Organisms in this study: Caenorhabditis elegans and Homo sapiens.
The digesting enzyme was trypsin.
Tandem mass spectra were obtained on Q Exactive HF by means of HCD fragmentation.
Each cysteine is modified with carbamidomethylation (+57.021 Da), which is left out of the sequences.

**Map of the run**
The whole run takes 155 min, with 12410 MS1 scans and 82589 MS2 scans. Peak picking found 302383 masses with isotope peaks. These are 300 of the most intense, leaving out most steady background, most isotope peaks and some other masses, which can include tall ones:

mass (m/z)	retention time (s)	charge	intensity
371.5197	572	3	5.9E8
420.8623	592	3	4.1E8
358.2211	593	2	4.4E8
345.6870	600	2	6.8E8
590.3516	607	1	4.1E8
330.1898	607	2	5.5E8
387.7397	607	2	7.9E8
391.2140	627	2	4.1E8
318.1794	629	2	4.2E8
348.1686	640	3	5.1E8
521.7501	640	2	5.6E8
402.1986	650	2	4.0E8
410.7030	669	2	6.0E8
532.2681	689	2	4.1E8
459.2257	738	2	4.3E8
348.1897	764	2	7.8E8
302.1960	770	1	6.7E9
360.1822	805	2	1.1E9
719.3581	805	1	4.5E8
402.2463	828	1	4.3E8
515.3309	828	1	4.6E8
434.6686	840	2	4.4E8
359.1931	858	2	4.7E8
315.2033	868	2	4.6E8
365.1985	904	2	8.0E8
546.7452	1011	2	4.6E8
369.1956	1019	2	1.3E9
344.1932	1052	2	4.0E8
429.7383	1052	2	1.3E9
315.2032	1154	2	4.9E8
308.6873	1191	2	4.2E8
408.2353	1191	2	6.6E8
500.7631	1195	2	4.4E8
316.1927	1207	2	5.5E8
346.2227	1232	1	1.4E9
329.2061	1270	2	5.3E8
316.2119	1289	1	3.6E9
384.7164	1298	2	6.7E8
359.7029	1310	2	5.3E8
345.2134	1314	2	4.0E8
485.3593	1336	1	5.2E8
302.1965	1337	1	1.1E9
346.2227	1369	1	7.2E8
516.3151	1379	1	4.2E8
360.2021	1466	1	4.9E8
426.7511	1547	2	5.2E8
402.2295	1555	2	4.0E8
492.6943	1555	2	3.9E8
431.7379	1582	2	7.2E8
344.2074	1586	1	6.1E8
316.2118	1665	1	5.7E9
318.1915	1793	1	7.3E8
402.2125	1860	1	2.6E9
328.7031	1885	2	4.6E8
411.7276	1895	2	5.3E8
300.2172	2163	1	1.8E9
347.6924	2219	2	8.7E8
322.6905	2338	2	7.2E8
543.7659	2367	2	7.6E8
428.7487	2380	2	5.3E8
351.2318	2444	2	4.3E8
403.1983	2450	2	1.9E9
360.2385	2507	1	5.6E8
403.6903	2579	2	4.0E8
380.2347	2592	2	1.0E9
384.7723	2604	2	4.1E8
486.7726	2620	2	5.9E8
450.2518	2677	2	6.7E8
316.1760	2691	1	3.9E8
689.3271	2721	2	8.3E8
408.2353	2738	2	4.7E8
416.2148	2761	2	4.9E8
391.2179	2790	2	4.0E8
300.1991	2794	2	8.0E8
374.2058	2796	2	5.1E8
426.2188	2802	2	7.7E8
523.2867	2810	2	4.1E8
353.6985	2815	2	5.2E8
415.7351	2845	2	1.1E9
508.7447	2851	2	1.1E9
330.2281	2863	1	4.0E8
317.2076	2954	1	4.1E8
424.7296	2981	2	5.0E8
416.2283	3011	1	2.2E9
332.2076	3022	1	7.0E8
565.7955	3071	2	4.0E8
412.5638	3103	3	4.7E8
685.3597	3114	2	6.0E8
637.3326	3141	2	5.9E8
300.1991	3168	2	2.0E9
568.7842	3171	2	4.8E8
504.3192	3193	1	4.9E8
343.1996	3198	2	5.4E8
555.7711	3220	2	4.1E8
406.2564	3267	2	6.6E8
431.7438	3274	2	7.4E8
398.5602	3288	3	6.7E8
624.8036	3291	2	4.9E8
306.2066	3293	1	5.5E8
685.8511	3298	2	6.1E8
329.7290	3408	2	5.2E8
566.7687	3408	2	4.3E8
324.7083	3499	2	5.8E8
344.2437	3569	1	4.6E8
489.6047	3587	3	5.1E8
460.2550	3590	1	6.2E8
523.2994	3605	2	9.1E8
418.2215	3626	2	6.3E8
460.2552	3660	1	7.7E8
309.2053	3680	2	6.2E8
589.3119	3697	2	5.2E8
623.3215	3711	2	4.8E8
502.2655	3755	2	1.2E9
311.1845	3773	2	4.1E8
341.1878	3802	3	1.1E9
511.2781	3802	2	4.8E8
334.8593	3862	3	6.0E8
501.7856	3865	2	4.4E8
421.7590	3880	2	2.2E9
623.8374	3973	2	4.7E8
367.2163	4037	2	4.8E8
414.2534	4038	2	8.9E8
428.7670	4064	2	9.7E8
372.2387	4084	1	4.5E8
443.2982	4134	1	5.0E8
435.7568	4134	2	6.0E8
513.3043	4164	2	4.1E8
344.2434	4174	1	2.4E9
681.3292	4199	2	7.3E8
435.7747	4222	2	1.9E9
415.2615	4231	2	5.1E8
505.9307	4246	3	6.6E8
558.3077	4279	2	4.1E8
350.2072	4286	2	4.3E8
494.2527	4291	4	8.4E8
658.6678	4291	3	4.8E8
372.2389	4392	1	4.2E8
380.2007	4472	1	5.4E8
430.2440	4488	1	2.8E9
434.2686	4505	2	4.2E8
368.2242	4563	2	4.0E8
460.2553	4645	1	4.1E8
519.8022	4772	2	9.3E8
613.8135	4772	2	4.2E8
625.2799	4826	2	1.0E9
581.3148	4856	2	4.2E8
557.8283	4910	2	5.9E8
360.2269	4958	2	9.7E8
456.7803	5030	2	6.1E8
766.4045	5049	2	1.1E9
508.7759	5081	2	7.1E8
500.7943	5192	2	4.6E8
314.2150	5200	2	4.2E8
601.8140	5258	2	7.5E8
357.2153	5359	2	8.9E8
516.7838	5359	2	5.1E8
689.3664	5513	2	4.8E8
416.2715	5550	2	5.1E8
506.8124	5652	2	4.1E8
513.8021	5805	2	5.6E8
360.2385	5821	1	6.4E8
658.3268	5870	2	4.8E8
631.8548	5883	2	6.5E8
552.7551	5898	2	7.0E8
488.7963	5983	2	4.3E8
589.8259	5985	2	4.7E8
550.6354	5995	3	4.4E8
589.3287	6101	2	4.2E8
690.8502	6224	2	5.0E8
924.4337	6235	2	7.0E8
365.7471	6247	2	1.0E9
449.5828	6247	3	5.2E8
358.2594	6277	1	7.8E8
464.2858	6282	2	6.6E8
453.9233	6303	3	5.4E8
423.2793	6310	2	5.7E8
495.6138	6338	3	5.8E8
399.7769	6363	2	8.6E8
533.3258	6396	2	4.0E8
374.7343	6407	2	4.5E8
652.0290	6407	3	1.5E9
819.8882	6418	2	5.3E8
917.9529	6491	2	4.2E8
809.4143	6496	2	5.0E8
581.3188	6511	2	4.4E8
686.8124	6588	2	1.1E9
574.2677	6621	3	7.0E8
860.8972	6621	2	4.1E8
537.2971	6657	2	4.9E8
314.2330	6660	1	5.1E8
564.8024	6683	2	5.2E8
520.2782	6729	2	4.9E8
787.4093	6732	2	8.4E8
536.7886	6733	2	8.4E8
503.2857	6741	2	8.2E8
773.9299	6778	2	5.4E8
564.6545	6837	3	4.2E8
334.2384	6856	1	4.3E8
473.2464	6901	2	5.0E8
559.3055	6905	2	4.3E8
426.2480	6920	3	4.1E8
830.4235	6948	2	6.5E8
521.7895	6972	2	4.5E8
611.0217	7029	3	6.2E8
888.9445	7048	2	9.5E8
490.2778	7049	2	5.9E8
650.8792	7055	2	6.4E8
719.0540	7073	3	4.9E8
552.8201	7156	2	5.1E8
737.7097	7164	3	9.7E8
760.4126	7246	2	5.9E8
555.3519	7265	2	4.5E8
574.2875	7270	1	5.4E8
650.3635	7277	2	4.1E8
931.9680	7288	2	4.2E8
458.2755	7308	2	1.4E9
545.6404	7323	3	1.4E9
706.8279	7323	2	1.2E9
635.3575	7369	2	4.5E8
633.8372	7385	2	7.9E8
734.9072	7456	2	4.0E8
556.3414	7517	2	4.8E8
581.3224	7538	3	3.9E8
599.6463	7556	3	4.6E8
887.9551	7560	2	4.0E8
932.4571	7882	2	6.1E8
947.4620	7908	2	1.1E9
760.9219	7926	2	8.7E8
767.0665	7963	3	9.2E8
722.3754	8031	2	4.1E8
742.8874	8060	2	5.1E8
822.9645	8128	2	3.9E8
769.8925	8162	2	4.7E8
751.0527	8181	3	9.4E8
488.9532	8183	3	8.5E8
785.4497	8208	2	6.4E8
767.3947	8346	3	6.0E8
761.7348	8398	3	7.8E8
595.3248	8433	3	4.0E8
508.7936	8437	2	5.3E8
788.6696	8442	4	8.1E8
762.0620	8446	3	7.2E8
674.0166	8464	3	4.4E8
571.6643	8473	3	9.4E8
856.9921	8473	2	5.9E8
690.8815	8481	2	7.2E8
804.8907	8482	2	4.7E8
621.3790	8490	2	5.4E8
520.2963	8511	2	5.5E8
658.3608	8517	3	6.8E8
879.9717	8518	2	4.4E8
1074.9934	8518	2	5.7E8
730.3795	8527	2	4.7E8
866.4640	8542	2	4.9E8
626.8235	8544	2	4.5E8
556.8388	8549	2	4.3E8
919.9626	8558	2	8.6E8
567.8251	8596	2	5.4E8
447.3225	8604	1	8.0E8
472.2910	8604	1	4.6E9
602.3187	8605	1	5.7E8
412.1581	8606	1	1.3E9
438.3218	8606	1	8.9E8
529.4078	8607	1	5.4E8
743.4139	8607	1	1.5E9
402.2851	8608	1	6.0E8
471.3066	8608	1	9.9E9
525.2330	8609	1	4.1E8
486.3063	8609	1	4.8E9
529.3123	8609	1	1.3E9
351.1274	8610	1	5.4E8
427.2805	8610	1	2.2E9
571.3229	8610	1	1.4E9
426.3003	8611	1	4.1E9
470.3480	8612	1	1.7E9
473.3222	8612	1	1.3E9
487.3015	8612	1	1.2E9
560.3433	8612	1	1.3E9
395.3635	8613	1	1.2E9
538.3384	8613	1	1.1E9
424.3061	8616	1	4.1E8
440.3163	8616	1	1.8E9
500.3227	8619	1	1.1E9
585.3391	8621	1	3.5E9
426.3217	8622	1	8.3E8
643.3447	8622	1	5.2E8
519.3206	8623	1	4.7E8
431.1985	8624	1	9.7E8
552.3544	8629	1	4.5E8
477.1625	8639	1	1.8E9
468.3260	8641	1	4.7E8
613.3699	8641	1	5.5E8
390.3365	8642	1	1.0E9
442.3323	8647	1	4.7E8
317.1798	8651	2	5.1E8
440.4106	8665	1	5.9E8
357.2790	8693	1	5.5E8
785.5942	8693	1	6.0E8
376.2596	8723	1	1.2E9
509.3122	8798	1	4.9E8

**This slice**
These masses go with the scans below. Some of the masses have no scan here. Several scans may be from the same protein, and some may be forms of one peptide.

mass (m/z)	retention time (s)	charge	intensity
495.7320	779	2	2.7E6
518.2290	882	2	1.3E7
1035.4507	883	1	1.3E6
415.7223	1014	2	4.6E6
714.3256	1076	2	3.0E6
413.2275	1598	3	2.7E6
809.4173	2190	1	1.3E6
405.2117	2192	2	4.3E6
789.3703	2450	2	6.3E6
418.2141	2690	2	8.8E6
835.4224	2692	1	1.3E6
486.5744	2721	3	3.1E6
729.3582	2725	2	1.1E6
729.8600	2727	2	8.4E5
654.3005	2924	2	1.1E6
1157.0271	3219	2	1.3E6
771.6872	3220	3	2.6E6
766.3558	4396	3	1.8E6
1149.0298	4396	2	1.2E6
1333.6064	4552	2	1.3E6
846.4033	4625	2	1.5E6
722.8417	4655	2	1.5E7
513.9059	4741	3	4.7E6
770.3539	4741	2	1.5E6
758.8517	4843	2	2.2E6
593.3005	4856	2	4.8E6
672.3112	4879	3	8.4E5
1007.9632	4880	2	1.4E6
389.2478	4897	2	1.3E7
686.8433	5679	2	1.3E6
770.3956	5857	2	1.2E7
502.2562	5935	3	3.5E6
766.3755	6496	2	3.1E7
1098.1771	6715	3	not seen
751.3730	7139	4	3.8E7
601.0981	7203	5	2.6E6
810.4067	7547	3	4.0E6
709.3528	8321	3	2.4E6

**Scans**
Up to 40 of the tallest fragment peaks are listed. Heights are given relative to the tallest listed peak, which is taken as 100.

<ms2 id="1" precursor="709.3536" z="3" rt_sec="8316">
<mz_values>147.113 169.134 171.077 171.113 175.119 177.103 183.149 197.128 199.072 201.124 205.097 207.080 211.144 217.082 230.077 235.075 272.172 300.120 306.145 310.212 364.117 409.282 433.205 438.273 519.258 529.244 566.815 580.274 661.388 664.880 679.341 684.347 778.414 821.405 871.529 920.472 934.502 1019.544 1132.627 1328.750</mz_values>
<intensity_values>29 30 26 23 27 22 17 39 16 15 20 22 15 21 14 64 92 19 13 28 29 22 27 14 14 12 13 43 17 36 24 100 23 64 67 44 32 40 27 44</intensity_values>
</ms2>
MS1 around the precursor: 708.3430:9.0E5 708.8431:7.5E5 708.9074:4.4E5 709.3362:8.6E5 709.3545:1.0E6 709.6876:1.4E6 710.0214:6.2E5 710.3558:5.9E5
Sequence: M[Oxidation]SETGFEPVIVVHPWEPR (prob. 99%)
Fragment assignments: 175.12 is y(1) | 272.17 is y(2) | 684.35 is y(5) | 821.41 is y(6) | 920.47 is y(7) | 1019.54 is y(8) | 1132.63 is y(9) | 566.82 is y(9)^2+ | 1328.75 is y(11) | 664.88 is y(11)^2+ | 235.08 is b(2) | 364.12 is b(3) | 171.08 is b(2)-CH4SO | 300.12 is b(3)-CH4SO | 207.08 is a(2) | 169.13 is int PV-CO | 177.10 is int GF-CO | 197.13 is int PV | 199.07 is int SE-H2O | 205.10 is int GF | 217.08 is int SE | 306.15 is int TGF | 310.21 is int PVI | 409.28 is int PVIV
Probable second peptide in the scan: GM[Oxidation]AM[Oxidation]NLDVDNVGVVVFGNDK (3+), giving 147.11 is y(1) | 433.21 is y(4) | 580.27 is y(5) | 679.34 is y(6) | 778.41 is y(7) | 934.50 is y(9)

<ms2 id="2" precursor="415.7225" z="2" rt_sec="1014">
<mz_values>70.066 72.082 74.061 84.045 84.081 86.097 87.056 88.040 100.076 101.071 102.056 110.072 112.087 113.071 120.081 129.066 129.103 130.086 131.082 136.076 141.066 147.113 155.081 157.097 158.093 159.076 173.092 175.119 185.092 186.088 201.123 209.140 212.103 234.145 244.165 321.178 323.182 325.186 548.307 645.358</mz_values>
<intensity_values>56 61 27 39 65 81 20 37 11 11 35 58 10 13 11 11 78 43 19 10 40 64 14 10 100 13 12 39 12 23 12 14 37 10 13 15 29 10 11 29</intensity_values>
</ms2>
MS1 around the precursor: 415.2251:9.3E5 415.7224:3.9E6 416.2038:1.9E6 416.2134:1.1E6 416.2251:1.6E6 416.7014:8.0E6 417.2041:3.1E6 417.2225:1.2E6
Sequence: NAPNISSK (prob. 99%)
Fragment assignments: 147.11 is y(1) | 234.15 is y(2) | 321.18 is y(3) | 548.31 is y(5) | 645.36 is y(6) | 323.18 is y(6)^2+ | 186.09 is b(2) | 129.10 is y(1)-H2O | 130.09 is y(1)-NH3 | 87.06 is a(1) | 158.09 is a(2) | 201.12 is int IS | 212.10 is int PN | 325.19 is int PNI | 70.07 is imm. P | 84.08 is imm. K-NH3 | 86.10 is imm. L/I

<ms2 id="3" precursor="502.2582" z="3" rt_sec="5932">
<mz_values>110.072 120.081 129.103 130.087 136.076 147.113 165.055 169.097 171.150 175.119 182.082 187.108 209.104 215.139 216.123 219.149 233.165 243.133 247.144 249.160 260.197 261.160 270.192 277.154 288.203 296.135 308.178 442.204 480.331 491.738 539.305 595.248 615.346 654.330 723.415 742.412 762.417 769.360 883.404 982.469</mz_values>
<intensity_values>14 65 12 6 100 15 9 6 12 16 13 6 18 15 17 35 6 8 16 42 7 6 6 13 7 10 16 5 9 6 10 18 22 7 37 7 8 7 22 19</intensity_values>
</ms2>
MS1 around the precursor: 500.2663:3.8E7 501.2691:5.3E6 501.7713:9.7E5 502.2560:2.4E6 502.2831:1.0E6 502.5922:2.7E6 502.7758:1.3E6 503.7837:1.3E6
Sequence: YLFVVNDDNHLR (prob. 99%)
Fragment assignments: 175.12 is y(1) | 288.20 is y(2) | 539.31 is y(4) | 654.33 is y(5) | 769.36 is y(6) | 883.40 is y(7) | 442.20 is y(7)^2+ | 982.47 is y(8) | 491.74 is y(8)^2+ | 277.15 is b(2) | 270.19 is y(2)-H2O | 249.16 is a(2) | 219.15 is int FV-CO | 233.17 is int LF-CO | 247.14 is int FV | 261.16 is int LF | 110.07 is imm. H | 120.08 is imm. F | 136.08 is imm. Y

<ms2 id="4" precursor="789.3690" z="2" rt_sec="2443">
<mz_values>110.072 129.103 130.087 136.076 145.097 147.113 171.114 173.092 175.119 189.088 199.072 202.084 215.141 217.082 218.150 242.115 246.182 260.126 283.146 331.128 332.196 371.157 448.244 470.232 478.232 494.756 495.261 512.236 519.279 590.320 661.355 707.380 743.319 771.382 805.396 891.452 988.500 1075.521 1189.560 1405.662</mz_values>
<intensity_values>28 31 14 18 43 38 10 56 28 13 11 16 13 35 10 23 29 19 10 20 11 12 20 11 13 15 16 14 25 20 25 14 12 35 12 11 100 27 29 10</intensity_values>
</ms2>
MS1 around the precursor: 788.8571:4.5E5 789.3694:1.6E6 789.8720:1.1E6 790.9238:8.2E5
Sequence: TASENSPTEAAASDVK (prob. 99%)
Fragment assignments: 147.11 is y(1) | 246.18 is y(2) | 448.24 is y(4) | 519.28 is y(5) | 590.32 is y(6) | 661.36 is y(7) | 891.45 is y(9) | 988.50 is y(10) | 494.76 is y(10)^2+ | 1075.52 is y(11) | 1189.56 is y(12) | 1405.66 is y(14) | 173.09 is b(2) | 260.13 is b(3) | 129.10 is y(1)-H2O | 130.09 is y(1)-NH3 | 242.12 is b(3)-H2O | 371.16 is b(4)-H2O | 145.10 is a(2) | 189.09 is int SE-CO | 199.07 is int SE-H2O | 202.08 is int NS | 217.08 is int SE | 331.13 is int SEN | 495.26 is y(10)^2+ iso1

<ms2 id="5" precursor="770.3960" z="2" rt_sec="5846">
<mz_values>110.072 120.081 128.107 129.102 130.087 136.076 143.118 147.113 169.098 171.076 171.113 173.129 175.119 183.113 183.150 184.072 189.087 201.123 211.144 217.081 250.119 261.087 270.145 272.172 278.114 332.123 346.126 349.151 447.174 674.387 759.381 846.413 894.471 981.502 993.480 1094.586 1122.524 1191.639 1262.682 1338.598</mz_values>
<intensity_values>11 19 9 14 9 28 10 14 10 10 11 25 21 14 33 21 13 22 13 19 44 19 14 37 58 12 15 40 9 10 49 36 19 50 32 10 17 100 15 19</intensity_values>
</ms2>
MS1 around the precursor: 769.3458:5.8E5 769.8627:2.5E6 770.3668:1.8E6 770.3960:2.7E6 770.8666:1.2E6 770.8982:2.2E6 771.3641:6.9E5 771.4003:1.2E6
Sequence: NYAPISGYSTTPLR (prob. 98%)
Fragment assignments: 175.12 is y(1) | 674.39 is y(6) | 894.47 is y(8) | 981.50 is y(9) | 1094.59 is y(10) | 1191.64 is y(11) | 1262.68 is y(12) | 278.11 is b(2) | 349.15 is b(3) | 261.09 is b(2)-NH3 | 332.12 is b(3)-NH3 | 250.12 is a(2) | 169.10 is int AP | 171.08 is int ST-H2O | 183.15 is int PI-CO | 189.09 is int ST | 211.14 is int PI | 136.08 is imm. Y
Probable second peptide in the scan: VTSEEFSPFNEPR (2+), giving 201.12 is b(2) | 272.17 is y(2) | 759.38 is y(6) | 846.41 is y(7) | 993.48 is y(8) | 1122.52 is y(9) | 1338.60 is y(11)

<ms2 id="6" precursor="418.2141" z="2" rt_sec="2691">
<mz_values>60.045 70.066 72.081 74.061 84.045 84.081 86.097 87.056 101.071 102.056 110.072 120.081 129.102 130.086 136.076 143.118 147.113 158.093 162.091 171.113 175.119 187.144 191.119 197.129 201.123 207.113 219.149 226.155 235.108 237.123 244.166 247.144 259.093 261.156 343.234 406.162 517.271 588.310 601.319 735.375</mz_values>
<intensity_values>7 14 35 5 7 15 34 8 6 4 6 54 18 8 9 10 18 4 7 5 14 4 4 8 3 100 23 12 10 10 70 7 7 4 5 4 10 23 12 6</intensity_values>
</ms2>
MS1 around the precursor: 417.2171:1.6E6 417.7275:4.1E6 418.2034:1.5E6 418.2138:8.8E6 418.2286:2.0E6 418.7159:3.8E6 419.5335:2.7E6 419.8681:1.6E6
Sequence: SFEEVPK (prob. 95%)
Fragment assignments: 147.11 is y(1) | 244.17 is y(2) | 343.23 is y(3) | 601.32 is y(5) | 235.11 is b(2) | 129.10 is y(1)-H2O | 130.09 is y(1)-NH3 | 226.16 is y(2)-H2O | 60.05 is a(1) | 207.11 is a(2) | 197.13 is int VP | 259.09 is int EE | 406.16 is int FEE | 70.07 is imm. P | 72.08 is imm. V | 84.05 is imm. E-H2O | 84.08 is imm. K-NH3 | 102.06 is imm. E | 120.08 is imm. F

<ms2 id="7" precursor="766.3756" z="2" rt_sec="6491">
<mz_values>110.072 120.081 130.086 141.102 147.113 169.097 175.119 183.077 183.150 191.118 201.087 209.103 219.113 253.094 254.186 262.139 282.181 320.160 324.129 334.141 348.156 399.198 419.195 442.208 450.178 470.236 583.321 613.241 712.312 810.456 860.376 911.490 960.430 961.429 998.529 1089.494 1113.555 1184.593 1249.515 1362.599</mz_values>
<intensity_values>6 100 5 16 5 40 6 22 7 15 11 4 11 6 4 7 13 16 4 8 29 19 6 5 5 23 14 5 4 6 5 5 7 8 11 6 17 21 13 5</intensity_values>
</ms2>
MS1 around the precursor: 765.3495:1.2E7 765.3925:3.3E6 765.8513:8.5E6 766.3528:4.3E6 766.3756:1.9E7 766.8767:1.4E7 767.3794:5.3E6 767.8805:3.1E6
Sequence: [Acetyl]-SAFADSTNIIAHDK (prob. 99%)
Fragment assignments: 147.11 is y(1) | 262.14 is y(2) | 399.20 is y(3) | 470.24 is y(4) | 583.32 is y(5) | 911.49 is y(8) | 998.53 is y(9) | 1113.56 is y(10) | 1184.59 is y(11) | 201.09 is b(2) | 348.16 is b(3) | 419.20 is b(4) | 130.09 is y(1)-NH3 | 183.08 is b(2)-H2O | 320.16 is a(3) | 191.12 is int AF-CO | 209.10 is int AH | 219.11 is int AF | 253.09 is int HD | 324.13 is int AHD | 334.14 is int FAD | 110.07 is imm. H | 120.08 is imm. F

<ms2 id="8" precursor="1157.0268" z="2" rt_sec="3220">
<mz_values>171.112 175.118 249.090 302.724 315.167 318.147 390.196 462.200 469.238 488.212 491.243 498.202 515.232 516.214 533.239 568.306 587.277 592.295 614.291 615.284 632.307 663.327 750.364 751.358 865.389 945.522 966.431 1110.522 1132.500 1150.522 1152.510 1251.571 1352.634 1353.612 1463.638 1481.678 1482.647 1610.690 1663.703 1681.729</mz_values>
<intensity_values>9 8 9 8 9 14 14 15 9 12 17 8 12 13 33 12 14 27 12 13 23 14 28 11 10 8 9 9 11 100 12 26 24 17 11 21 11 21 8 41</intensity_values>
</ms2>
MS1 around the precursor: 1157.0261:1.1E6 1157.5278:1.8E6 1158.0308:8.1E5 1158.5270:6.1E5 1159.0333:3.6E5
Sequence: VAM[Oxidation]TNVAEETTPSTDSATTNEK (prob. 99%)
Fragment assignments: 390.20 is y(3) | 491.24 is y(4) | 592.30 is y(5) | 663.33 is y(6) | 750.36 is y(7) | 865.39 is y(8) | 966.43 is y(9) | 1150.52 is y(11) | 1251.57 is y(12) | 1352.63 is y(13) | 1481.68 is y(14) | 1610.69 is y(15) | 1681.73 is y(16) | 171.11 is b(2) | 318.15 is b(3) | 533.24 is b(5) | 632.31 is b(6) | 1132.50 is y(11)-H2O | 1463.64 is y(14)-H2O | 1663.70 is y(16)-H2O | 469.24 is b(5)-CH4SO | 515.23 is b(5)-H2O | 516.21 is b(5)-NH3 | 568.31 is b(6)-CH4SO | 614.29 is b(6)-H2O | 615.28 is b(6)-NH3 | 249.09 is int M[Oxidation]T | 315.17 is int TNV | 462.20 is int M[Oxidation]TNV

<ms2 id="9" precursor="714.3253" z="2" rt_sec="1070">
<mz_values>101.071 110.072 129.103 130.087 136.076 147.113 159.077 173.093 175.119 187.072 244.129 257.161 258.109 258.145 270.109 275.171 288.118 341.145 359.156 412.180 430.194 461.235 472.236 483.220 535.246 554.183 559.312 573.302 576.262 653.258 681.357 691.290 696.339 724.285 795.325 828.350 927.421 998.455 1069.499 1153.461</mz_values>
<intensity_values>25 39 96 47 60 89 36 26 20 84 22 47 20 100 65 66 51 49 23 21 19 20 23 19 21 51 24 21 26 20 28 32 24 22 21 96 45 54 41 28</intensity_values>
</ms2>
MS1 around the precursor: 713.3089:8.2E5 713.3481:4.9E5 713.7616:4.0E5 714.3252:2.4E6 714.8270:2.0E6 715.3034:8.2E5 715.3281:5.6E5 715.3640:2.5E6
Sequence: GETAAAVHDDADQK (prob. 99%)
Fragment assignments: 147.11 is y(1) | 275.17 is y(2) | 461.24 is y(4) | 576.26 is y(5) | 691.29 is y(6) | 828.35 is y(7) | 927.42 is y(8) | 998.46 is y(9) | 1069.50 is y(10) | 535.25 is y(10)^2+ | 187.07 is b(2) | 288.12 is b(3) | 359.16 is b(4) | 430.19 is b(5) | 129.10 is y(1)-H2O | 130.09 is y(1)-NH3 | 257.16 is y(2)-H2O | 258.15 is y(2)-NH3 | 270.11 is b(3)-H2O | 341.15 is b(4)-H2O | 412.18 is b(5)-H2O | 483.22 is b(6)-H2O | 159.08 is a(2) | 173.09 is int TA | 244.13 is int TAA | 101.07 is imm. Q | 110.07 is imm. H

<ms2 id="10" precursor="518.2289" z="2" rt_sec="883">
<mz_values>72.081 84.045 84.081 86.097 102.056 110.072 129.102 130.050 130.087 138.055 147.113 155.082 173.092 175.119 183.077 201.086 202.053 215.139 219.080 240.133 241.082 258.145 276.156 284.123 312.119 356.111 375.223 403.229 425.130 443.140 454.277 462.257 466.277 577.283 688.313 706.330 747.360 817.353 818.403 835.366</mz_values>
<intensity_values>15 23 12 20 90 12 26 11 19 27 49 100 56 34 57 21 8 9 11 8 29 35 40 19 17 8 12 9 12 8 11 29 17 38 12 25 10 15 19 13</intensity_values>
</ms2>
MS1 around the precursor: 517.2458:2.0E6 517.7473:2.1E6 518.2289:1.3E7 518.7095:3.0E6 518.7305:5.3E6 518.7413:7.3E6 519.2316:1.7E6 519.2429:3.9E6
Sequence: EAEEDSVEK (prob. 99%)
Fragment assignments: 147.11 is y(1) | 276.16 is y(2) | 375.22 is y(3) | 462.26 is y(4) | 577.28 is y(5) | 706.33 is y(6) | 835.37 is y(7) | 201.09 is b(2) | 129.10 is y(1)-H2O | 130.09 is y(1)-NH3 | 258.15 is y(2)-H2O | 688.31 is y(6)-H2O | 817.35 is y(7)-H2O | 183.08 is b(2)-H2O | 312.12 is b(3)-H2O | 102.06 is a(1) | 173.09 is a(2) | 72.08 is imm. V | 84.05 is imm. E-H2O | 84.08 is imm. K-NH3

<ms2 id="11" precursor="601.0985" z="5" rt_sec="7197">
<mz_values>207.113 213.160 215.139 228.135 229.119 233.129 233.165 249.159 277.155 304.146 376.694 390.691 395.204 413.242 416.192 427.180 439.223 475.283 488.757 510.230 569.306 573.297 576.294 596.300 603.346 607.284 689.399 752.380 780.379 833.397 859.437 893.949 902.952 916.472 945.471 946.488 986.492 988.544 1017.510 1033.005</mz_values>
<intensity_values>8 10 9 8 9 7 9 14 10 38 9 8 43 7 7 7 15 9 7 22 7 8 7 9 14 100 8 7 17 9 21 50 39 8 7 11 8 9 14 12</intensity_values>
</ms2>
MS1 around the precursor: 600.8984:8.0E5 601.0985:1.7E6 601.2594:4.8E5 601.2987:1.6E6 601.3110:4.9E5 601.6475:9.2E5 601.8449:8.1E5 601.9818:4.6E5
Sequence: STLHHGFPVVDRIEESPYESLPDYGR at M+1 (prob. 90%)
Fragment assignments: 395.20 is y(3) | 510.23 is y(4) | 607.28 is y(5) | 304.15 is y(5)^2+ | 576.29 is b(5) | 780.38 is b(7) | 390.69 is b(7)^2+ | 488.76 is b(9)^2+ | 859.44 is b(15)^2+ | 573.30 is b(15)^3+ | 902.95 is b(16)^2+ | 1033.01 is b(18)^2+ | 893.95 is b(16)-H2O^2+ | 752.38 is a(7) | 215.14 is int TL

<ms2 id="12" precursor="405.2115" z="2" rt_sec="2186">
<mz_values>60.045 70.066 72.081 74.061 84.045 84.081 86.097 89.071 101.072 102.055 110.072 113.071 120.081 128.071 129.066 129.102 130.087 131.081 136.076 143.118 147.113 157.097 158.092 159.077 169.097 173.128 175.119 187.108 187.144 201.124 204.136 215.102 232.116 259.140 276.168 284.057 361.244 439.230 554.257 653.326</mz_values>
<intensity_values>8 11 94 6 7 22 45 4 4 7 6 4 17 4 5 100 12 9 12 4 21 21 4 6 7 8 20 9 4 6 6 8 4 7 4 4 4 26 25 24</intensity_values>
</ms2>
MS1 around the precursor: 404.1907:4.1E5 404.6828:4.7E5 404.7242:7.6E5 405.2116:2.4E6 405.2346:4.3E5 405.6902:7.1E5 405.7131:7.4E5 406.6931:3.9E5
Sequence: GVVDYTR (prob. 90%)
Fragment assignments: 175.12 is y(1) | 276.17 is y(2) | 439.23 is y(3) | 554.26 is y(4) | 653.33 is y(5) | 157.10 is b(2) | 158.09 is y(1)-NH3 | 259.14 is y(2)-NH3 | 129.10 is a(2) | 187.11 is int VD-CO | 215.10 is int VD | 72.08 is imm. V | 74.06 is imm. T | 136.08 is imm. Y

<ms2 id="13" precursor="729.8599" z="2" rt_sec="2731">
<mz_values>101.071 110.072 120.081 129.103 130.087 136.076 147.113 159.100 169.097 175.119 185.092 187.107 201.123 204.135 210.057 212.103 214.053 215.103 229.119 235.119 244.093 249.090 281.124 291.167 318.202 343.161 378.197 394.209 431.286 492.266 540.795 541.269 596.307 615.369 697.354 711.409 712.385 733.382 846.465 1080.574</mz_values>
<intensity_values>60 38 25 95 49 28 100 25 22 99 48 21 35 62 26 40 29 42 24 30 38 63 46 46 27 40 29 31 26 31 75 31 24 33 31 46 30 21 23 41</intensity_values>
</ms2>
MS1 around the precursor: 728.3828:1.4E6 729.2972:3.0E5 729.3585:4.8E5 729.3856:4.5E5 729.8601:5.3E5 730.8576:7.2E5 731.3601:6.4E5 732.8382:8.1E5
Sequence: TM[Oxidation]EPHLQNLSSGK at M+1 (prob. 99%)
Fragment assignments: 147.11 is y(1) | 204.14 is y(2) | 291.17 is y(3) | 378.20 is y(4) | 733.38 is y(7) | 846.47 is y(8) | 492.27 is y(9)^2+ | 1080.57 is y(10) | 540.80 is y(10)^2+ | 249.09 is b(2) | 129.10 is y(1)-H2O | 130.09 is y(1)-NH3 | 187.11 is y(2)-NH3 | 596.31 is y(11)-H2O^2+ | 185.09 is b(2)-CH4SO | 697.35 is prec-CH4SO^2+ | 101.07 is imm. Q | 110.07 is imm. H

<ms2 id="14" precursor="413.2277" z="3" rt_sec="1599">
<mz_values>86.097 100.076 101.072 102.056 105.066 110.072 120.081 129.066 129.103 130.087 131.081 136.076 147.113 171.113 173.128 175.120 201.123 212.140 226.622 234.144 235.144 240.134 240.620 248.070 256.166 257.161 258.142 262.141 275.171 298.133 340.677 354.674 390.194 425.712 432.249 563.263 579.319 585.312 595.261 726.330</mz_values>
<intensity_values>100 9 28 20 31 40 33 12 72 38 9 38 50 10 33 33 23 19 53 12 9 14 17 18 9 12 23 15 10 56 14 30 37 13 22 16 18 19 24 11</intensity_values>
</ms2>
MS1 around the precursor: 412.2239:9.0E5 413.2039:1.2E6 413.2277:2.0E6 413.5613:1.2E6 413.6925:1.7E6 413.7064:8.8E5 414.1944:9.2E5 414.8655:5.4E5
Sequence: GREHDLAAIQK (prob. 99%)
Fragment assignments: 147.11 is y(1) | 275.17 is y(2) | 240.62 is b(4)^2+ | 595.26 is b(5) | 298.13 is b(5)^2+ | 354.67 is b(6)^2+ | 390.19 is b(7)^2+ | 425.71 is b(8)^2+ | 129.10 is y(1)-H2O | 130.09 is y(1)-NH3 | 257.16 is y(2)-H2O | 258.14 is y(2)-NH3 | 256.17 is int LAA | 86.10 is imm. L/I | 101.07 is imm. Q | 102.06 is imm. E | 110.07 is imm. H

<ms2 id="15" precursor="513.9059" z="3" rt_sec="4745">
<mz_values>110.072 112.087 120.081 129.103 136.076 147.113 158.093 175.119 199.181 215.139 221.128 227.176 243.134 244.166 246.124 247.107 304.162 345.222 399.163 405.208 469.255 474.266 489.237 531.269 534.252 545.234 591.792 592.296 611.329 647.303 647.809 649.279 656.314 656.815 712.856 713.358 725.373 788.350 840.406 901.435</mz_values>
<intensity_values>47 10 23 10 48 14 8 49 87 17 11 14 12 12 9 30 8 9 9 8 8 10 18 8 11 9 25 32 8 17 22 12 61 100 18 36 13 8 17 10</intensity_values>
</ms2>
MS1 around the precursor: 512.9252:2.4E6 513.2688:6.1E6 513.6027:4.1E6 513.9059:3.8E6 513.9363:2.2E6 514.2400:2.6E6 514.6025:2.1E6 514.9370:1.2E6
Sequence: QYAEAHDNAAFRF (prob. 90%)
Fragment assignments: 469.26 is y(3) | 611.33 is y(5) | 725.37 is y(6) | 840.41 is y(7) | 489.24 is y(8)^2+ | 545.23 is b(5)-H2O | 399.16 is b(7)-H2O^2+ | 110.07 is imm. H | 112.09 is imm. R-NH3 | 120.08 is imm. F | 136.08 is imm. Y

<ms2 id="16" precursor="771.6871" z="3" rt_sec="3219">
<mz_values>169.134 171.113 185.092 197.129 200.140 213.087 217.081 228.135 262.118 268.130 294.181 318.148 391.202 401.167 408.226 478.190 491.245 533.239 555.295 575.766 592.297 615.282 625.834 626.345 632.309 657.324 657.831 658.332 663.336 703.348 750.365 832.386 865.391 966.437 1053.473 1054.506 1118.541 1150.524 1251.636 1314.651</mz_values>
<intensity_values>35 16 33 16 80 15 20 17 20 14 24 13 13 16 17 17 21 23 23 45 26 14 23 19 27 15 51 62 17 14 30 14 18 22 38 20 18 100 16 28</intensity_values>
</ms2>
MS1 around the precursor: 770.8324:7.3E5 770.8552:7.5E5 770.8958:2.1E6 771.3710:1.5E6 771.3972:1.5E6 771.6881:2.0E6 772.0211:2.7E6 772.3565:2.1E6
The same neutral mass as scan 8, at another charge and at about the same time. Shared peaks include scan 8's b(6), y(4), y(5), y(6), y(7), y(8), y(9) and y(11).
Sequence: VAM[Oxidation]TNVAEETTPSTDSATTNEK (prob. 99%)
Fragment assignments: 491.25 is y(4) | 592.30 is y(5) | 663.34 is y(6) | 750.37 is y(7) | 865.39 is y(8) | 966.44 is y(9) | 1053.47 is y(10) | 1150.52 is y(11) | 575.77 is y(11)^2+ | 171.11 is b(2) | 318.15 is b(3) | 533.24 is b(5) | 632.31 is b(6) | 703.35 is b(7) | 832.39 is b(8) | 615.28 is b(6)-NH3 | 185.09 is int PS | 217.08 is int TD | 401.17 is int PSTD

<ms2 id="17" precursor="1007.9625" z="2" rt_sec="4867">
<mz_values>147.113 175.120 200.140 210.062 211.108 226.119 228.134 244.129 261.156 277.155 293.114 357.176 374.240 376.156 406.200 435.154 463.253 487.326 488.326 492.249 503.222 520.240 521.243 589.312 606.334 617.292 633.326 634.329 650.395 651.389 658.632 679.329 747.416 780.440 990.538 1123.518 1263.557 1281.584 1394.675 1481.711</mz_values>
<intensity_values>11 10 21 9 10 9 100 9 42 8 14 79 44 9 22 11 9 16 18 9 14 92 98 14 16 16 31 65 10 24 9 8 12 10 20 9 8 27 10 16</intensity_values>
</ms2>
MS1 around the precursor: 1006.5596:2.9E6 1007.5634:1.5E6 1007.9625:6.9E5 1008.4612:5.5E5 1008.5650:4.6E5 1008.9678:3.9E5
Sequence: ASM[Oxidation]EVSIGTSIEDSETSQK (prob. 90%)
Fragment assignments: 147.11 is y(1) | 463.25 is y(4) | 679.33 is y(6) | 1123.52 is y(10) | 1281.58 is y(12) | 1394.68 is y(13) | 1481.71 is y(14) | 435.15 is b(4)

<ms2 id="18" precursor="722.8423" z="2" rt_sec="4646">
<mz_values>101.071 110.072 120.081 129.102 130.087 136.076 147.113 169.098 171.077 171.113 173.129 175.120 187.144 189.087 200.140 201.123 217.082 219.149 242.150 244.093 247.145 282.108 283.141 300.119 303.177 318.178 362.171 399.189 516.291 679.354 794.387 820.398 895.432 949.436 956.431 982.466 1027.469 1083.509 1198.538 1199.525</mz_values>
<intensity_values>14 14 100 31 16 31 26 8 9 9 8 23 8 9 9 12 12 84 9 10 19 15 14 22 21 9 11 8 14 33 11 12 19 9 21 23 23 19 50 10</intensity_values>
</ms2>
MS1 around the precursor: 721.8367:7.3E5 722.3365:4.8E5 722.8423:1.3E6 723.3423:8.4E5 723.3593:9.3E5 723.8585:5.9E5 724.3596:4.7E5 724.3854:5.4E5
Sequence: FVDTSTDYGNIGR (prob. 99%)
Fragment assignments: 175.12 is y(1) | 516.29 is y(5) | 679.35 is y(6) | 794.39 is y(7) | 895.43 is y(8) | 982.47 is y(9) | 1083.51 is y(10) | 1198.54 is y(11) | 247.15 is b(2) | 362.17 is b(3) | 219.15 is a(2) | 171.08 is int TS-H2O | 171.11 is int IG | 189.09 is int TS | 217.08 is int DT | 120.08 is imm. F | 136.08 is imm. Y

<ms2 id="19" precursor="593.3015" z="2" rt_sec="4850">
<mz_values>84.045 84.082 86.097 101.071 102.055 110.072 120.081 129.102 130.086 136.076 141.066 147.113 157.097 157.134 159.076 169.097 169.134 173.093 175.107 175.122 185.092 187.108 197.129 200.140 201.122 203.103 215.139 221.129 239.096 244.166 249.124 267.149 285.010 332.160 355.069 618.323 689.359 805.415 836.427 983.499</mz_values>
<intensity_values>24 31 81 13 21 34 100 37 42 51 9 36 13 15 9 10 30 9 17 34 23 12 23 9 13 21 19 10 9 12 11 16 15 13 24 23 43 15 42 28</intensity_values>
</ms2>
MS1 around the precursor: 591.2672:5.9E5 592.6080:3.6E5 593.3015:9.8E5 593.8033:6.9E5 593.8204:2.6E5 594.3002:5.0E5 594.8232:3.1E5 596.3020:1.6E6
Sequence: TTFFASQVER (prob. 99%)
Fragment assignments: 175.12 is y(1) | 618.32 is y(5) | 689.36 is y(6) | 836.43 is y(7) | 983.50 is y(8) | 203.10 is b(2) | 185.09 is b(2)-H2O | 332.16 is b(3)-H2O | 175.11 is a(2) | 84.05 is imm. E-H2O | 101.07 is imm. Q | 102.06 is imm. E | 120.08 is imm. F

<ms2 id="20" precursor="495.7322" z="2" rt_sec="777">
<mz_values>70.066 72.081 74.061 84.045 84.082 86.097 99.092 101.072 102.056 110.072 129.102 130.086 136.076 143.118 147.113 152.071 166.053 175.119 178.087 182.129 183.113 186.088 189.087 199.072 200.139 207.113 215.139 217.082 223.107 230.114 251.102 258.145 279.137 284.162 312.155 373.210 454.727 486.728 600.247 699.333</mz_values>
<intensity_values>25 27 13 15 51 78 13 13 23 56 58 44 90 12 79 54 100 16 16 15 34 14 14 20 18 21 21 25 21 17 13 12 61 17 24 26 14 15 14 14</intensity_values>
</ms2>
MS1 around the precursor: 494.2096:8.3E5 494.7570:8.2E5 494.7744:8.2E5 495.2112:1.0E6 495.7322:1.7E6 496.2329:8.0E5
Sequence: QVM[Oxidation]ENPEK (prob. 90%)
Fragment assignments: 147.11 is y(1) | 373.21 is y(3) | 129.10 is y(1)-H2O | 130.09 is y(1)-NH3 | 258.15 is y(2)-H2O | 699.33 is y(6)-CH4SO | 600.25 is b(5)-H2O | 101.07 is a(1) | 200.14 is a(2) | 486.73 is prec-H2O^2+ | 70.07 is imm. P | 72.08 is imm. V | 84.05 is imm. E-H2O | 84.08 is imm. K-NH3 | 102.06 is imm. E

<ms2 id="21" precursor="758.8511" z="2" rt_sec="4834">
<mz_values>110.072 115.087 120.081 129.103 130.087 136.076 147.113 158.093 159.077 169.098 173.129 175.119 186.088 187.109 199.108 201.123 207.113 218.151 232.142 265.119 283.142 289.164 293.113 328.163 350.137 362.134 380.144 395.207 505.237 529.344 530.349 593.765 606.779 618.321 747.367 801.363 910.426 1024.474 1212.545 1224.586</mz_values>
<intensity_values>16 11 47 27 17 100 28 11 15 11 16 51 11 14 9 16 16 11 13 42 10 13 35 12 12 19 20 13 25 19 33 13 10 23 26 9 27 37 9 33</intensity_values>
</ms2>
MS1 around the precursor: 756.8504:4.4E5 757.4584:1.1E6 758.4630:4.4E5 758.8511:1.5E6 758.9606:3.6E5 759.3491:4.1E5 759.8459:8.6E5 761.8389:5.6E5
Sequence: YESLNYEISENR (prob. 99%)
Fragment assignments: 175.12 is y(1) | 289.16 is y(2) | 505.24 is y(4) | 618.32 is y(5) | 747.37 is y(6) | 910.43 is y(7) | 1024.47 is y(8) | 1224.59 is y(10) | 293.11 is b(2) | 380.14 is b(3) | 158.09 is y(1)-NH3 | 362.13 is b(3)-H2O | 265.12 is a(2) | 173.13 is int SL-CO | 201.12 is int SL | 136.08 is imm. Y

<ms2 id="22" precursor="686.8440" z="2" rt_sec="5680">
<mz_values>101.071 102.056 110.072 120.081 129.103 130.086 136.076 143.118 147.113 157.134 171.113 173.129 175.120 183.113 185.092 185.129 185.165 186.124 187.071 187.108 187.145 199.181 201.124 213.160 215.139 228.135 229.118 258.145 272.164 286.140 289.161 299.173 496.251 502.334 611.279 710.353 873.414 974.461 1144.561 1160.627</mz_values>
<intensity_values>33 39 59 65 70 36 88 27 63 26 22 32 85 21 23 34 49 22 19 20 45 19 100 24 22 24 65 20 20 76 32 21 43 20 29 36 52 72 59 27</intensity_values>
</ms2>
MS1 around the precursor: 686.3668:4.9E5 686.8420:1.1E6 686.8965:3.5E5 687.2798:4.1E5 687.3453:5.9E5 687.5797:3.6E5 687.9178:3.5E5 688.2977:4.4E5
Sequence: VEGLTYVDYASR (prob. 99%)
Fragment assignments: 175.12 is y(1) | 496.25 is y(4) | 611.28 is y(5) | 710.35 is y(6) | 873.41 is y(7) | 974.46 is y(8) | 1144.56 is y(10) | 229.12 is b(2) | 286.14 is b(3) | 201.12 is a(2) | 258.15 is a(3) | 143.12 is int GL-CO | 171.11 is int GL | 187.07 is int EG | 187.15 is int LT-CO | 215.14 is int LT | 102.06 is imm. E | 136.08 is imm. Y

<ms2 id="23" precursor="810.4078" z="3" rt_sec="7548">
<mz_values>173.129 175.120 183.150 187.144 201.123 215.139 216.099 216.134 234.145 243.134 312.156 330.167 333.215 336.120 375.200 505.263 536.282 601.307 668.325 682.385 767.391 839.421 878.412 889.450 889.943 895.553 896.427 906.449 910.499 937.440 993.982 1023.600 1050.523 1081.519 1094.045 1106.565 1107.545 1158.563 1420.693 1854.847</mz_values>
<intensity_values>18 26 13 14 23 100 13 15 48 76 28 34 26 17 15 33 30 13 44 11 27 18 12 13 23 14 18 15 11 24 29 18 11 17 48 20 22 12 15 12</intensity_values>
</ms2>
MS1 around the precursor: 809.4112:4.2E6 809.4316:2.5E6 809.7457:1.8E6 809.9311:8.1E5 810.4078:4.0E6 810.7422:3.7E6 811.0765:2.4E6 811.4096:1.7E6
Sequence: LESLINRPYFDGQEVYGDVSK (prob. 99%)
Fragment assignments: 234.15 is y(2) | 333.22 is y(3) | 505.26 is y(5) | 668.33 is y(6) | 767.39 is y(7) | 1081.52 is y(10) | 937.44 is y(16)^2+ | 993.98 is y(17)^2+ | 1050.52 is y(18)^2+ | 1094.05 is y(19)^2+ | 1158.56 is y(20)^2+ | 243.13 is b(2) | 330.17 is b(3) | 216.13 is y(2)-H2O | 375.20 is y(7)-H2O^2+ | 312.16 is b(3)-H2O | 215.14 is a(2) | 173.13 is int SL-CO | 201.12 is int SL | 336.12 is int YGD

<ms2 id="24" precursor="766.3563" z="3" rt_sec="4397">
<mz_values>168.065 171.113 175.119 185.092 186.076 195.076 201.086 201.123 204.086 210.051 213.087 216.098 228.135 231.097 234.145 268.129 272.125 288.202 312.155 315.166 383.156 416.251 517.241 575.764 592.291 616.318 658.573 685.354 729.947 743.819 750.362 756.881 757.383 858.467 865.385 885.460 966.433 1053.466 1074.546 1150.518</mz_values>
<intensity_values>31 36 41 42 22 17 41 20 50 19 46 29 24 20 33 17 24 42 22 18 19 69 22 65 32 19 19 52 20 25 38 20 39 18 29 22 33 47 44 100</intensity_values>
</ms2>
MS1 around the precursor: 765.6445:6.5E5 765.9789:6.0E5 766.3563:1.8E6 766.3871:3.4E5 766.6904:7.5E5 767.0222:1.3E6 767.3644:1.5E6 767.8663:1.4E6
Relative to scan 8, this peptide measures about 15.99 Da lighter. Shared peaks include that scan's b(2), y(5), y(7), y(8), y(9) and y(11). Moved by the same mass: scan 8's b(5) to 517.24, b(6) to 616.32.
Sequence: VAMTNVAEETTPSTDSATTNEK (prob. 90%)
Fragment assignments: 592.29 is y(5) | 750.36 is y(7) | 865.39 is y(8) | 966.43 is y(9) | 1053.47 is y(10) | 1150.52 is y(11) | 575.76 is y(11)^2+ | 171.11 is b(2) | 517.24 is b(5) | 616.32 is b(6) | 315.17 is int TNV

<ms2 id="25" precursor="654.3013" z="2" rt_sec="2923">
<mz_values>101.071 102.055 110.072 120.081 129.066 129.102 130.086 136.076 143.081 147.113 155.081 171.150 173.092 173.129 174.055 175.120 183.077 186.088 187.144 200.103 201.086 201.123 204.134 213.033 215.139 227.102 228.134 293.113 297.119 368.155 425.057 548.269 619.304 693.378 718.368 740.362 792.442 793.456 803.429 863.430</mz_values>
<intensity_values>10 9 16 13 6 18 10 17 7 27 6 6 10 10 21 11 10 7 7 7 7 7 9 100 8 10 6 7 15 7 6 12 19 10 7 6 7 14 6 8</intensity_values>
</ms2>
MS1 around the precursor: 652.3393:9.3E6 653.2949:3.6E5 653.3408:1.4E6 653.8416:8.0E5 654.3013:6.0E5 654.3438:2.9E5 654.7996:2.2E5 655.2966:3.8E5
Sequence: AW[Dioxidation]DNAVAAGTDGK (prob. 35%)
Fragment assignments: 147.11 is y(1) | 204.13 is y(2) | 548.27 is y(6) | 619.30 is y(7) | 718.37 is y(8) | 129.10 is y(1)-H2O | 130.09 is y(1)-NH3

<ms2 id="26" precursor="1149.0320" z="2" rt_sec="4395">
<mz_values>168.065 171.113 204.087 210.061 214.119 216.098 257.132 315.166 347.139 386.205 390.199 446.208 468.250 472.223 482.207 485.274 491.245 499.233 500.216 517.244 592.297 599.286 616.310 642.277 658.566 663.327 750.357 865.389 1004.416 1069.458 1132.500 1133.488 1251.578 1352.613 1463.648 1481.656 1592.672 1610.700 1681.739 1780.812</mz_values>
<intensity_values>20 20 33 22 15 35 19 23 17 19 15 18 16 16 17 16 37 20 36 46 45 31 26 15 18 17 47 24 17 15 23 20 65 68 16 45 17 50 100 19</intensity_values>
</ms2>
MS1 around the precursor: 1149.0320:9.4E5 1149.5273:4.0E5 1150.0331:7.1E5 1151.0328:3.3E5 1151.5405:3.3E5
The same neutral mass as scan 24, at another charge and at about the same time. Recurring here: scan 24's b(2), b(5), b(6), y(5), y(7) and y(8).
Sequence: VAMTNVAEETTPSTDSATTNEK (prob. 99%)
Fragment assignments: 390.20 is y(3) | 491.25 is y(4) | 592.30 is y(5) | 663.33 is y(6) | 750.36 is y(7) | 865.39 is y(8) | 1251.58 is y(12) | 1352.61 is y(13) | 1481.66 is y(14) | 1610.70 is y(15) | 1681.74 is y(16) | 1780.81 is y(17) | 171.11 is b(2) | 517.24 is b(5) | 616.31 is b(6) | 1132.50 is y(11)-H2O | 1133.49 is y(11)-NH3 | 1463.65 is y(14)-H2O | 1592.67 is y(15)-H2O | 499.23 is b(5)-H2O | 500.22 is b(5)-NH3 | 599.29 is b(6)-NH3 | 214.12 is int NV | 216.10 is int TN | 315.17 is int TNV | 347.14 is int MTN | 386.21 is int TNVA | 446.21 is int MTNV

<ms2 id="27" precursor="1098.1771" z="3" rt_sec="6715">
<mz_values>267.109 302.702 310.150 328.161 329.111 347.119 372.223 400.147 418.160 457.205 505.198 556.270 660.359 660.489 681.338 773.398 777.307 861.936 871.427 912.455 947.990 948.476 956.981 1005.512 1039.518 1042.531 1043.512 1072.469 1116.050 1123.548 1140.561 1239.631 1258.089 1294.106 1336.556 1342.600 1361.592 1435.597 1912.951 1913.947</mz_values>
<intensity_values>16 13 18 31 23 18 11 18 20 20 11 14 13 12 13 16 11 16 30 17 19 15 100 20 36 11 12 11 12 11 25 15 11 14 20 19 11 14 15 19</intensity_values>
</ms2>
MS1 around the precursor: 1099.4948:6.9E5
Sequence: SGSDASSNAGDISTEPPHQDVVTPAPAFVEHTA at M+1 (prob. 90%)
Fragment assignments: 328.16 is y(3) | 457.21 is y(4) | 556.27 is y(5) | 871.43 is y(8) | 1039.52 is y(10) | 1140.56 is y(11) | 1239.63 is y(12) | 1912.95 is y(18) | 956.98 is y(18)^2+ | 1258.09 is y(24)^2+ | 347.12 is b(4) | 418.16 is b(5) | 505.20 is b(6) | 777.31 is b(9) | 310.15 is y(3)-H2O | 947.99 is y(18)-H2O^2+ | 948.48 is y(18)-NH3^2+ | 329.11 is b(4)-H2O | 400.15 is b(5)-H2O | 267.11 is int EH | 681.34 is int PAFVEH | 1913.95 is y(18) iso1

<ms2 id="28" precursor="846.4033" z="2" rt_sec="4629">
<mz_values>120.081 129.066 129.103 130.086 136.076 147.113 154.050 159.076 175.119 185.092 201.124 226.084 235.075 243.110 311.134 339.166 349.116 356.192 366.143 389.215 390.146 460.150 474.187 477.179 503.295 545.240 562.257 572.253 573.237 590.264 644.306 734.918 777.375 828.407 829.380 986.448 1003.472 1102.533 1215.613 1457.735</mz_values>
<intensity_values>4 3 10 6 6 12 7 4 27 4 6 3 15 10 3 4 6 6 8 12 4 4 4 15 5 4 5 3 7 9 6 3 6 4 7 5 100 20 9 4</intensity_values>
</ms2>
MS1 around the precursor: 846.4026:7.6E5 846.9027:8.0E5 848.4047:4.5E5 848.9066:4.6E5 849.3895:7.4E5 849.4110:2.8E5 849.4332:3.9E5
Sequence: SM[Oxidation]NQLVPETTADVDR (prob. 99%)
Fragment assignments: 175.12 is y(1) | 389.22 is y(3) | 777.38 is y(7) | 1003.47 is y(9) | 1102.53 is y(10) | 1215.61 is y(11) | 1457.74 is y(13) | 235.08 is b(2) | 349.12 is b(3) | 477.18 is b(4) | 590.26 is b(5) | 986.45 is y(9)-NH3 | 460.15 is b(4)-NH3 | 572.25 is b(5)-H2O | 573.24 is b(5)-NH3 | 243.11 is int NQ | 356.19 is int NQL | 390.15 is int M[Oxidation]NQ

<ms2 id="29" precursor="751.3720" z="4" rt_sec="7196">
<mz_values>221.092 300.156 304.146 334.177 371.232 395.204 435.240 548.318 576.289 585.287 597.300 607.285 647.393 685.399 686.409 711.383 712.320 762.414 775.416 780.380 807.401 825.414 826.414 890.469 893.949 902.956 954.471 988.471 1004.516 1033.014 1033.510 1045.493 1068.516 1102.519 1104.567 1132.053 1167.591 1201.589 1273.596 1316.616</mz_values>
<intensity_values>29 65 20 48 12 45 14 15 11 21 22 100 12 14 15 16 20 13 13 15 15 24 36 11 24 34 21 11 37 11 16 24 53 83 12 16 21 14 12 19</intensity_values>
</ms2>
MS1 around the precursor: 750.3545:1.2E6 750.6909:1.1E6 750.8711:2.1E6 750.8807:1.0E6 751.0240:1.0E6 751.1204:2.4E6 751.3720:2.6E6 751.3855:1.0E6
Sequence: STLHHGFPVVDRIEESPYESLPDYGR at M+2 (prob. 90%)
Fragment assignments: 395.20 is y(3) | 607.29 is y(5) | 304.15 is y(5)^2+ | 807.40 is y(7) | 576.29 is b(5) | 780.38 is b(7) | 902.96 is b(16)^2+ | 1033.01 is b(18)^2+ | 893.95 is b(16)-H2O^2+ | 1132.05 is b(20)-H2O^2+ | 1033.51 is b(18)^2+ iso1

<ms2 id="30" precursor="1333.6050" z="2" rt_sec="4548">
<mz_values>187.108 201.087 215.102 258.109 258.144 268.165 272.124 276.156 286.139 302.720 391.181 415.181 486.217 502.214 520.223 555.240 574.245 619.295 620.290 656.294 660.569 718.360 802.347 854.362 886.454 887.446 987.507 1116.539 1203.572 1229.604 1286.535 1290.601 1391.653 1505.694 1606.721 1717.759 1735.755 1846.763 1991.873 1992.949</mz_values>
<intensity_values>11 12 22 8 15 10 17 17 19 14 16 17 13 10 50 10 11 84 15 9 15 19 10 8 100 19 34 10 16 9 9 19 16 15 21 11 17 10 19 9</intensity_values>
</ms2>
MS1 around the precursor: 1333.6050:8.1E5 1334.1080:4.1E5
Sequence: DVAEASTGAQETNTSSETPAVVEDEK at M+1 (prob. 99%)
Fragment assignments: 276.16 is y(2) | 391.18 is y(3) | 520.22 is y(4) | 619.30 is y(5) | 718.36 is y(6) | 886.45 is y(8) | 987.51 is y(9) | 1116.54 is y(10) | 1203.57 is y(11) | 1290.60 is y(12) | 1391.65 is y(13) | 1505.69 is y(14) | 1606.72 is y(15) | 215.10 is b(2) | 286.14 is b(3) | 415.18 is b(4) | 486.22 is b(5) | 802.35 is b(9) | 502.21 is y(4)-H2O | 1717.76 is y(16)-H2O | 555.24 is b(6)-H2O | 656.29 is b(7)-H2O | 187.11 is a(2) | 258.14 is a(3) | 201.09 is int AE | 258.11 is int QE | 268.17 is int PAV | 272.12 is int AEA

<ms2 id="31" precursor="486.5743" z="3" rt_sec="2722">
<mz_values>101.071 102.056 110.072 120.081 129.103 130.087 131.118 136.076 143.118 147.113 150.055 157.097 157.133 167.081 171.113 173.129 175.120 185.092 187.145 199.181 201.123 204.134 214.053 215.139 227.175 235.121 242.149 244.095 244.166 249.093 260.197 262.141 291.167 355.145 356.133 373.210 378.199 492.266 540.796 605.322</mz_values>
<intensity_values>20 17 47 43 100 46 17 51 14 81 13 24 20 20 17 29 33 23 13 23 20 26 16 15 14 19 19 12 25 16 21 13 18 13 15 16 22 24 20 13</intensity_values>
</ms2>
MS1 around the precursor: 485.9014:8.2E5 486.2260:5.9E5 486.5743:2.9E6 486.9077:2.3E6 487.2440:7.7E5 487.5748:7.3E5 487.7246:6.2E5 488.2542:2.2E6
Sequence: TM[Oxidation]EPHLQNLSSGK (prob. 99%)
Fragment assignments: 147.11 is y(1) | 204.13 is y(2) | 291.17 is y(3) | 378.20 is y(4) | 605.32 is y(6) | 492.27 is y(9)^2+ | 540.80 is y(10)^2+ | 249.09 is b(2) | 129.10 is y(1)-H2O | 130.09 is y(1)-NH3 | 185.09 is b(2)-CH4SO | 101.07 is imm. Q | 102.06 is imm. E | 110.07 is imm. H

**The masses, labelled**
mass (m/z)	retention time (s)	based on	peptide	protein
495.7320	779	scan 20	QVM[Oxidation]ENPEK	ntfc-1
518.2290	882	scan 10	EAEEDSVEK	nasp-2
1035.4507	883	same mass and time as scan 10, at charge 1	EAEEDSVEK	nasp-2
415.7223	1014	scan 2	NAPNISSK	cls-2
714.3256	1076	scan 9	GETAAAVHDDADQK	ssb-1
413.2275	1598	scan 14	GREHDLAAIQK	F09G2.8
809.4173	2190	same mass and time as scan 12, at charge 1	GVVDYTR	ZK550.6
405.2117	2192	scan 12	GVVDYTR	ZK550.6
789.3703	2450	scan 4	TASENSPTEAAASDVK	nasp-2
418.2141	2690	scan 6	SFEEVPK	cls-2
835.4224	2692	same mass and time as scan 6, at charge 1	SFEEVPK	cls-2
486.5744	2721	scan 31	TM[Oxidation]EPHLQNLSSGK	cls-2
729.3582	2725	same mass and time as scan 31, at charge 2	TM[Oxidation]EPHLQNLSSGK	cls-2
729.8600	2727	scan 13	TM[Oxidation]EPHLQNLSSGK at M+1	cls-2
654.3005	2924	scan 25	AW[Dioxidation]DNAVAAGTDGK (only a guess)	ssb-1, if the peptide is right
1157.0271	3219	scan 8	VAM[Oxidation]TNVAEETTPSTDSATTNEK	nasp-2
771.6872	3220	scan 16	VAM[Oxidation]TNVAEETTPSTDSATTNEK	nasp-2
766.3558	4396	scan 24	VAMTNVAEETTPSTDSATTNEK	nasp-2
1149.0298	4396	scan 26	VAMTNVAEETTPSTDSATTNEK	nasp-2
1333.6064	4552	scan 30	DVAEASTGAQETNTSSETPAVVEDEK at M+1	nasp-2
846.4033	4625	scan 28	SM[Oxidation]NQLVPETTADVDR	C39H7.4
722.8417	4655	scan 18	FVDTSTDYGNIGR	C39H7.4
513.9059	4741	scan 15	QYAEAHDNAAFRF	C39H7.4
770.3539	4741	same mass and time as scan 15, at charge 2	QYAEAHDNAAFRF	C39H7.4
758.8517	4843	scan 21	YESLNYEISENR	clh-6
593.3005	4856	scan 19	TTFFASQVER	ntfc-1
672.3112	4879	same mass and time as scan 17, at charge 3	ASM[Oxidation]EVSIGTSIEDSETSQK	nasp-2
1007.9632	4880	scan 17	ASM[Oxidation]EVSIGTSIEDSETSQK	nasp-2
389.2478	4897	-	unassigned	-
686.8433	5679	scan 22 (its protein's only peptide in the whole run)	VEGLTYVDYASR	Solute carrier organic anion transporter family member (Q93550) (rests on one peptide)
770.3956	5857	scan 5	NYAPISGYSTTPLR	C39H7.4
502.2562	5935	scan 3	YLFVVNDDNHLR	clh-6
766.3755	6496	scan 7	[Acetyl]-SAFADSTNIIAHDK	nasp-2
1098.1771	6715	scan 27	SGSDASSNAGDISTEPPHQDVVTPAPAFVEHTA at M+1	ntfc-1
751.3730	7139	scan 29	STLHHGFPVVDRIEESPYESLPDYGR at M+2	clh-6
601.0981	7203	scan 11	STLHHGFPVVDRIEESPYESLPDYGR at M+1	clh-6
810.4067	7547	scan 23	LESLINRPYFDGQEVYGDVSK	smu-1
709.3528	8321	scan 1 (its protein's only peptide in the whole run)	M[Oxidation]SETGFEPVIVVHPWEPR	TFG domain-containing protein (O61743) (rests on one peptide)

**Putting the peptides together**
- Scans 2, 6, 13 and 31: 3 peptides of Protein CLASP-2 (cls-2, P32744). These scans cover residues 24-30, 292-299 and 988-1000 of its 1020 residues.
- Scans 3, 11, 21 and 29: 3 peptides of Chloride channel protein (clh-6, G5EC75). These scans cover residues 69-80, 637-662 and 755-766 of its 796 residues.
- Scans 4, 7, 8, 10, 16, 17, 24, 26 and 30: 6 peptides of Tetratricopeptide SHNi-TPR domain-containing protein (nasp-2, O17687). These scans cover residues 2-15, 30-112 and 265-273 of its 582 residues.
- Scans 5, 15, 18 and 28: 4 peptides of MARVEL domain-containing protein (C39H7.4, Q18550). These scans cover residues 89-102, 113-125, 178-192 and 379-391 of its 391 residues.
- Scans 19, 20 and 27: 3 peptides of Cytosolic purine 5'-nucleotidase (ntfc-1, Q95X21). These scans cover residues 199-206, 419-428 and 527-559 of its 559 residues.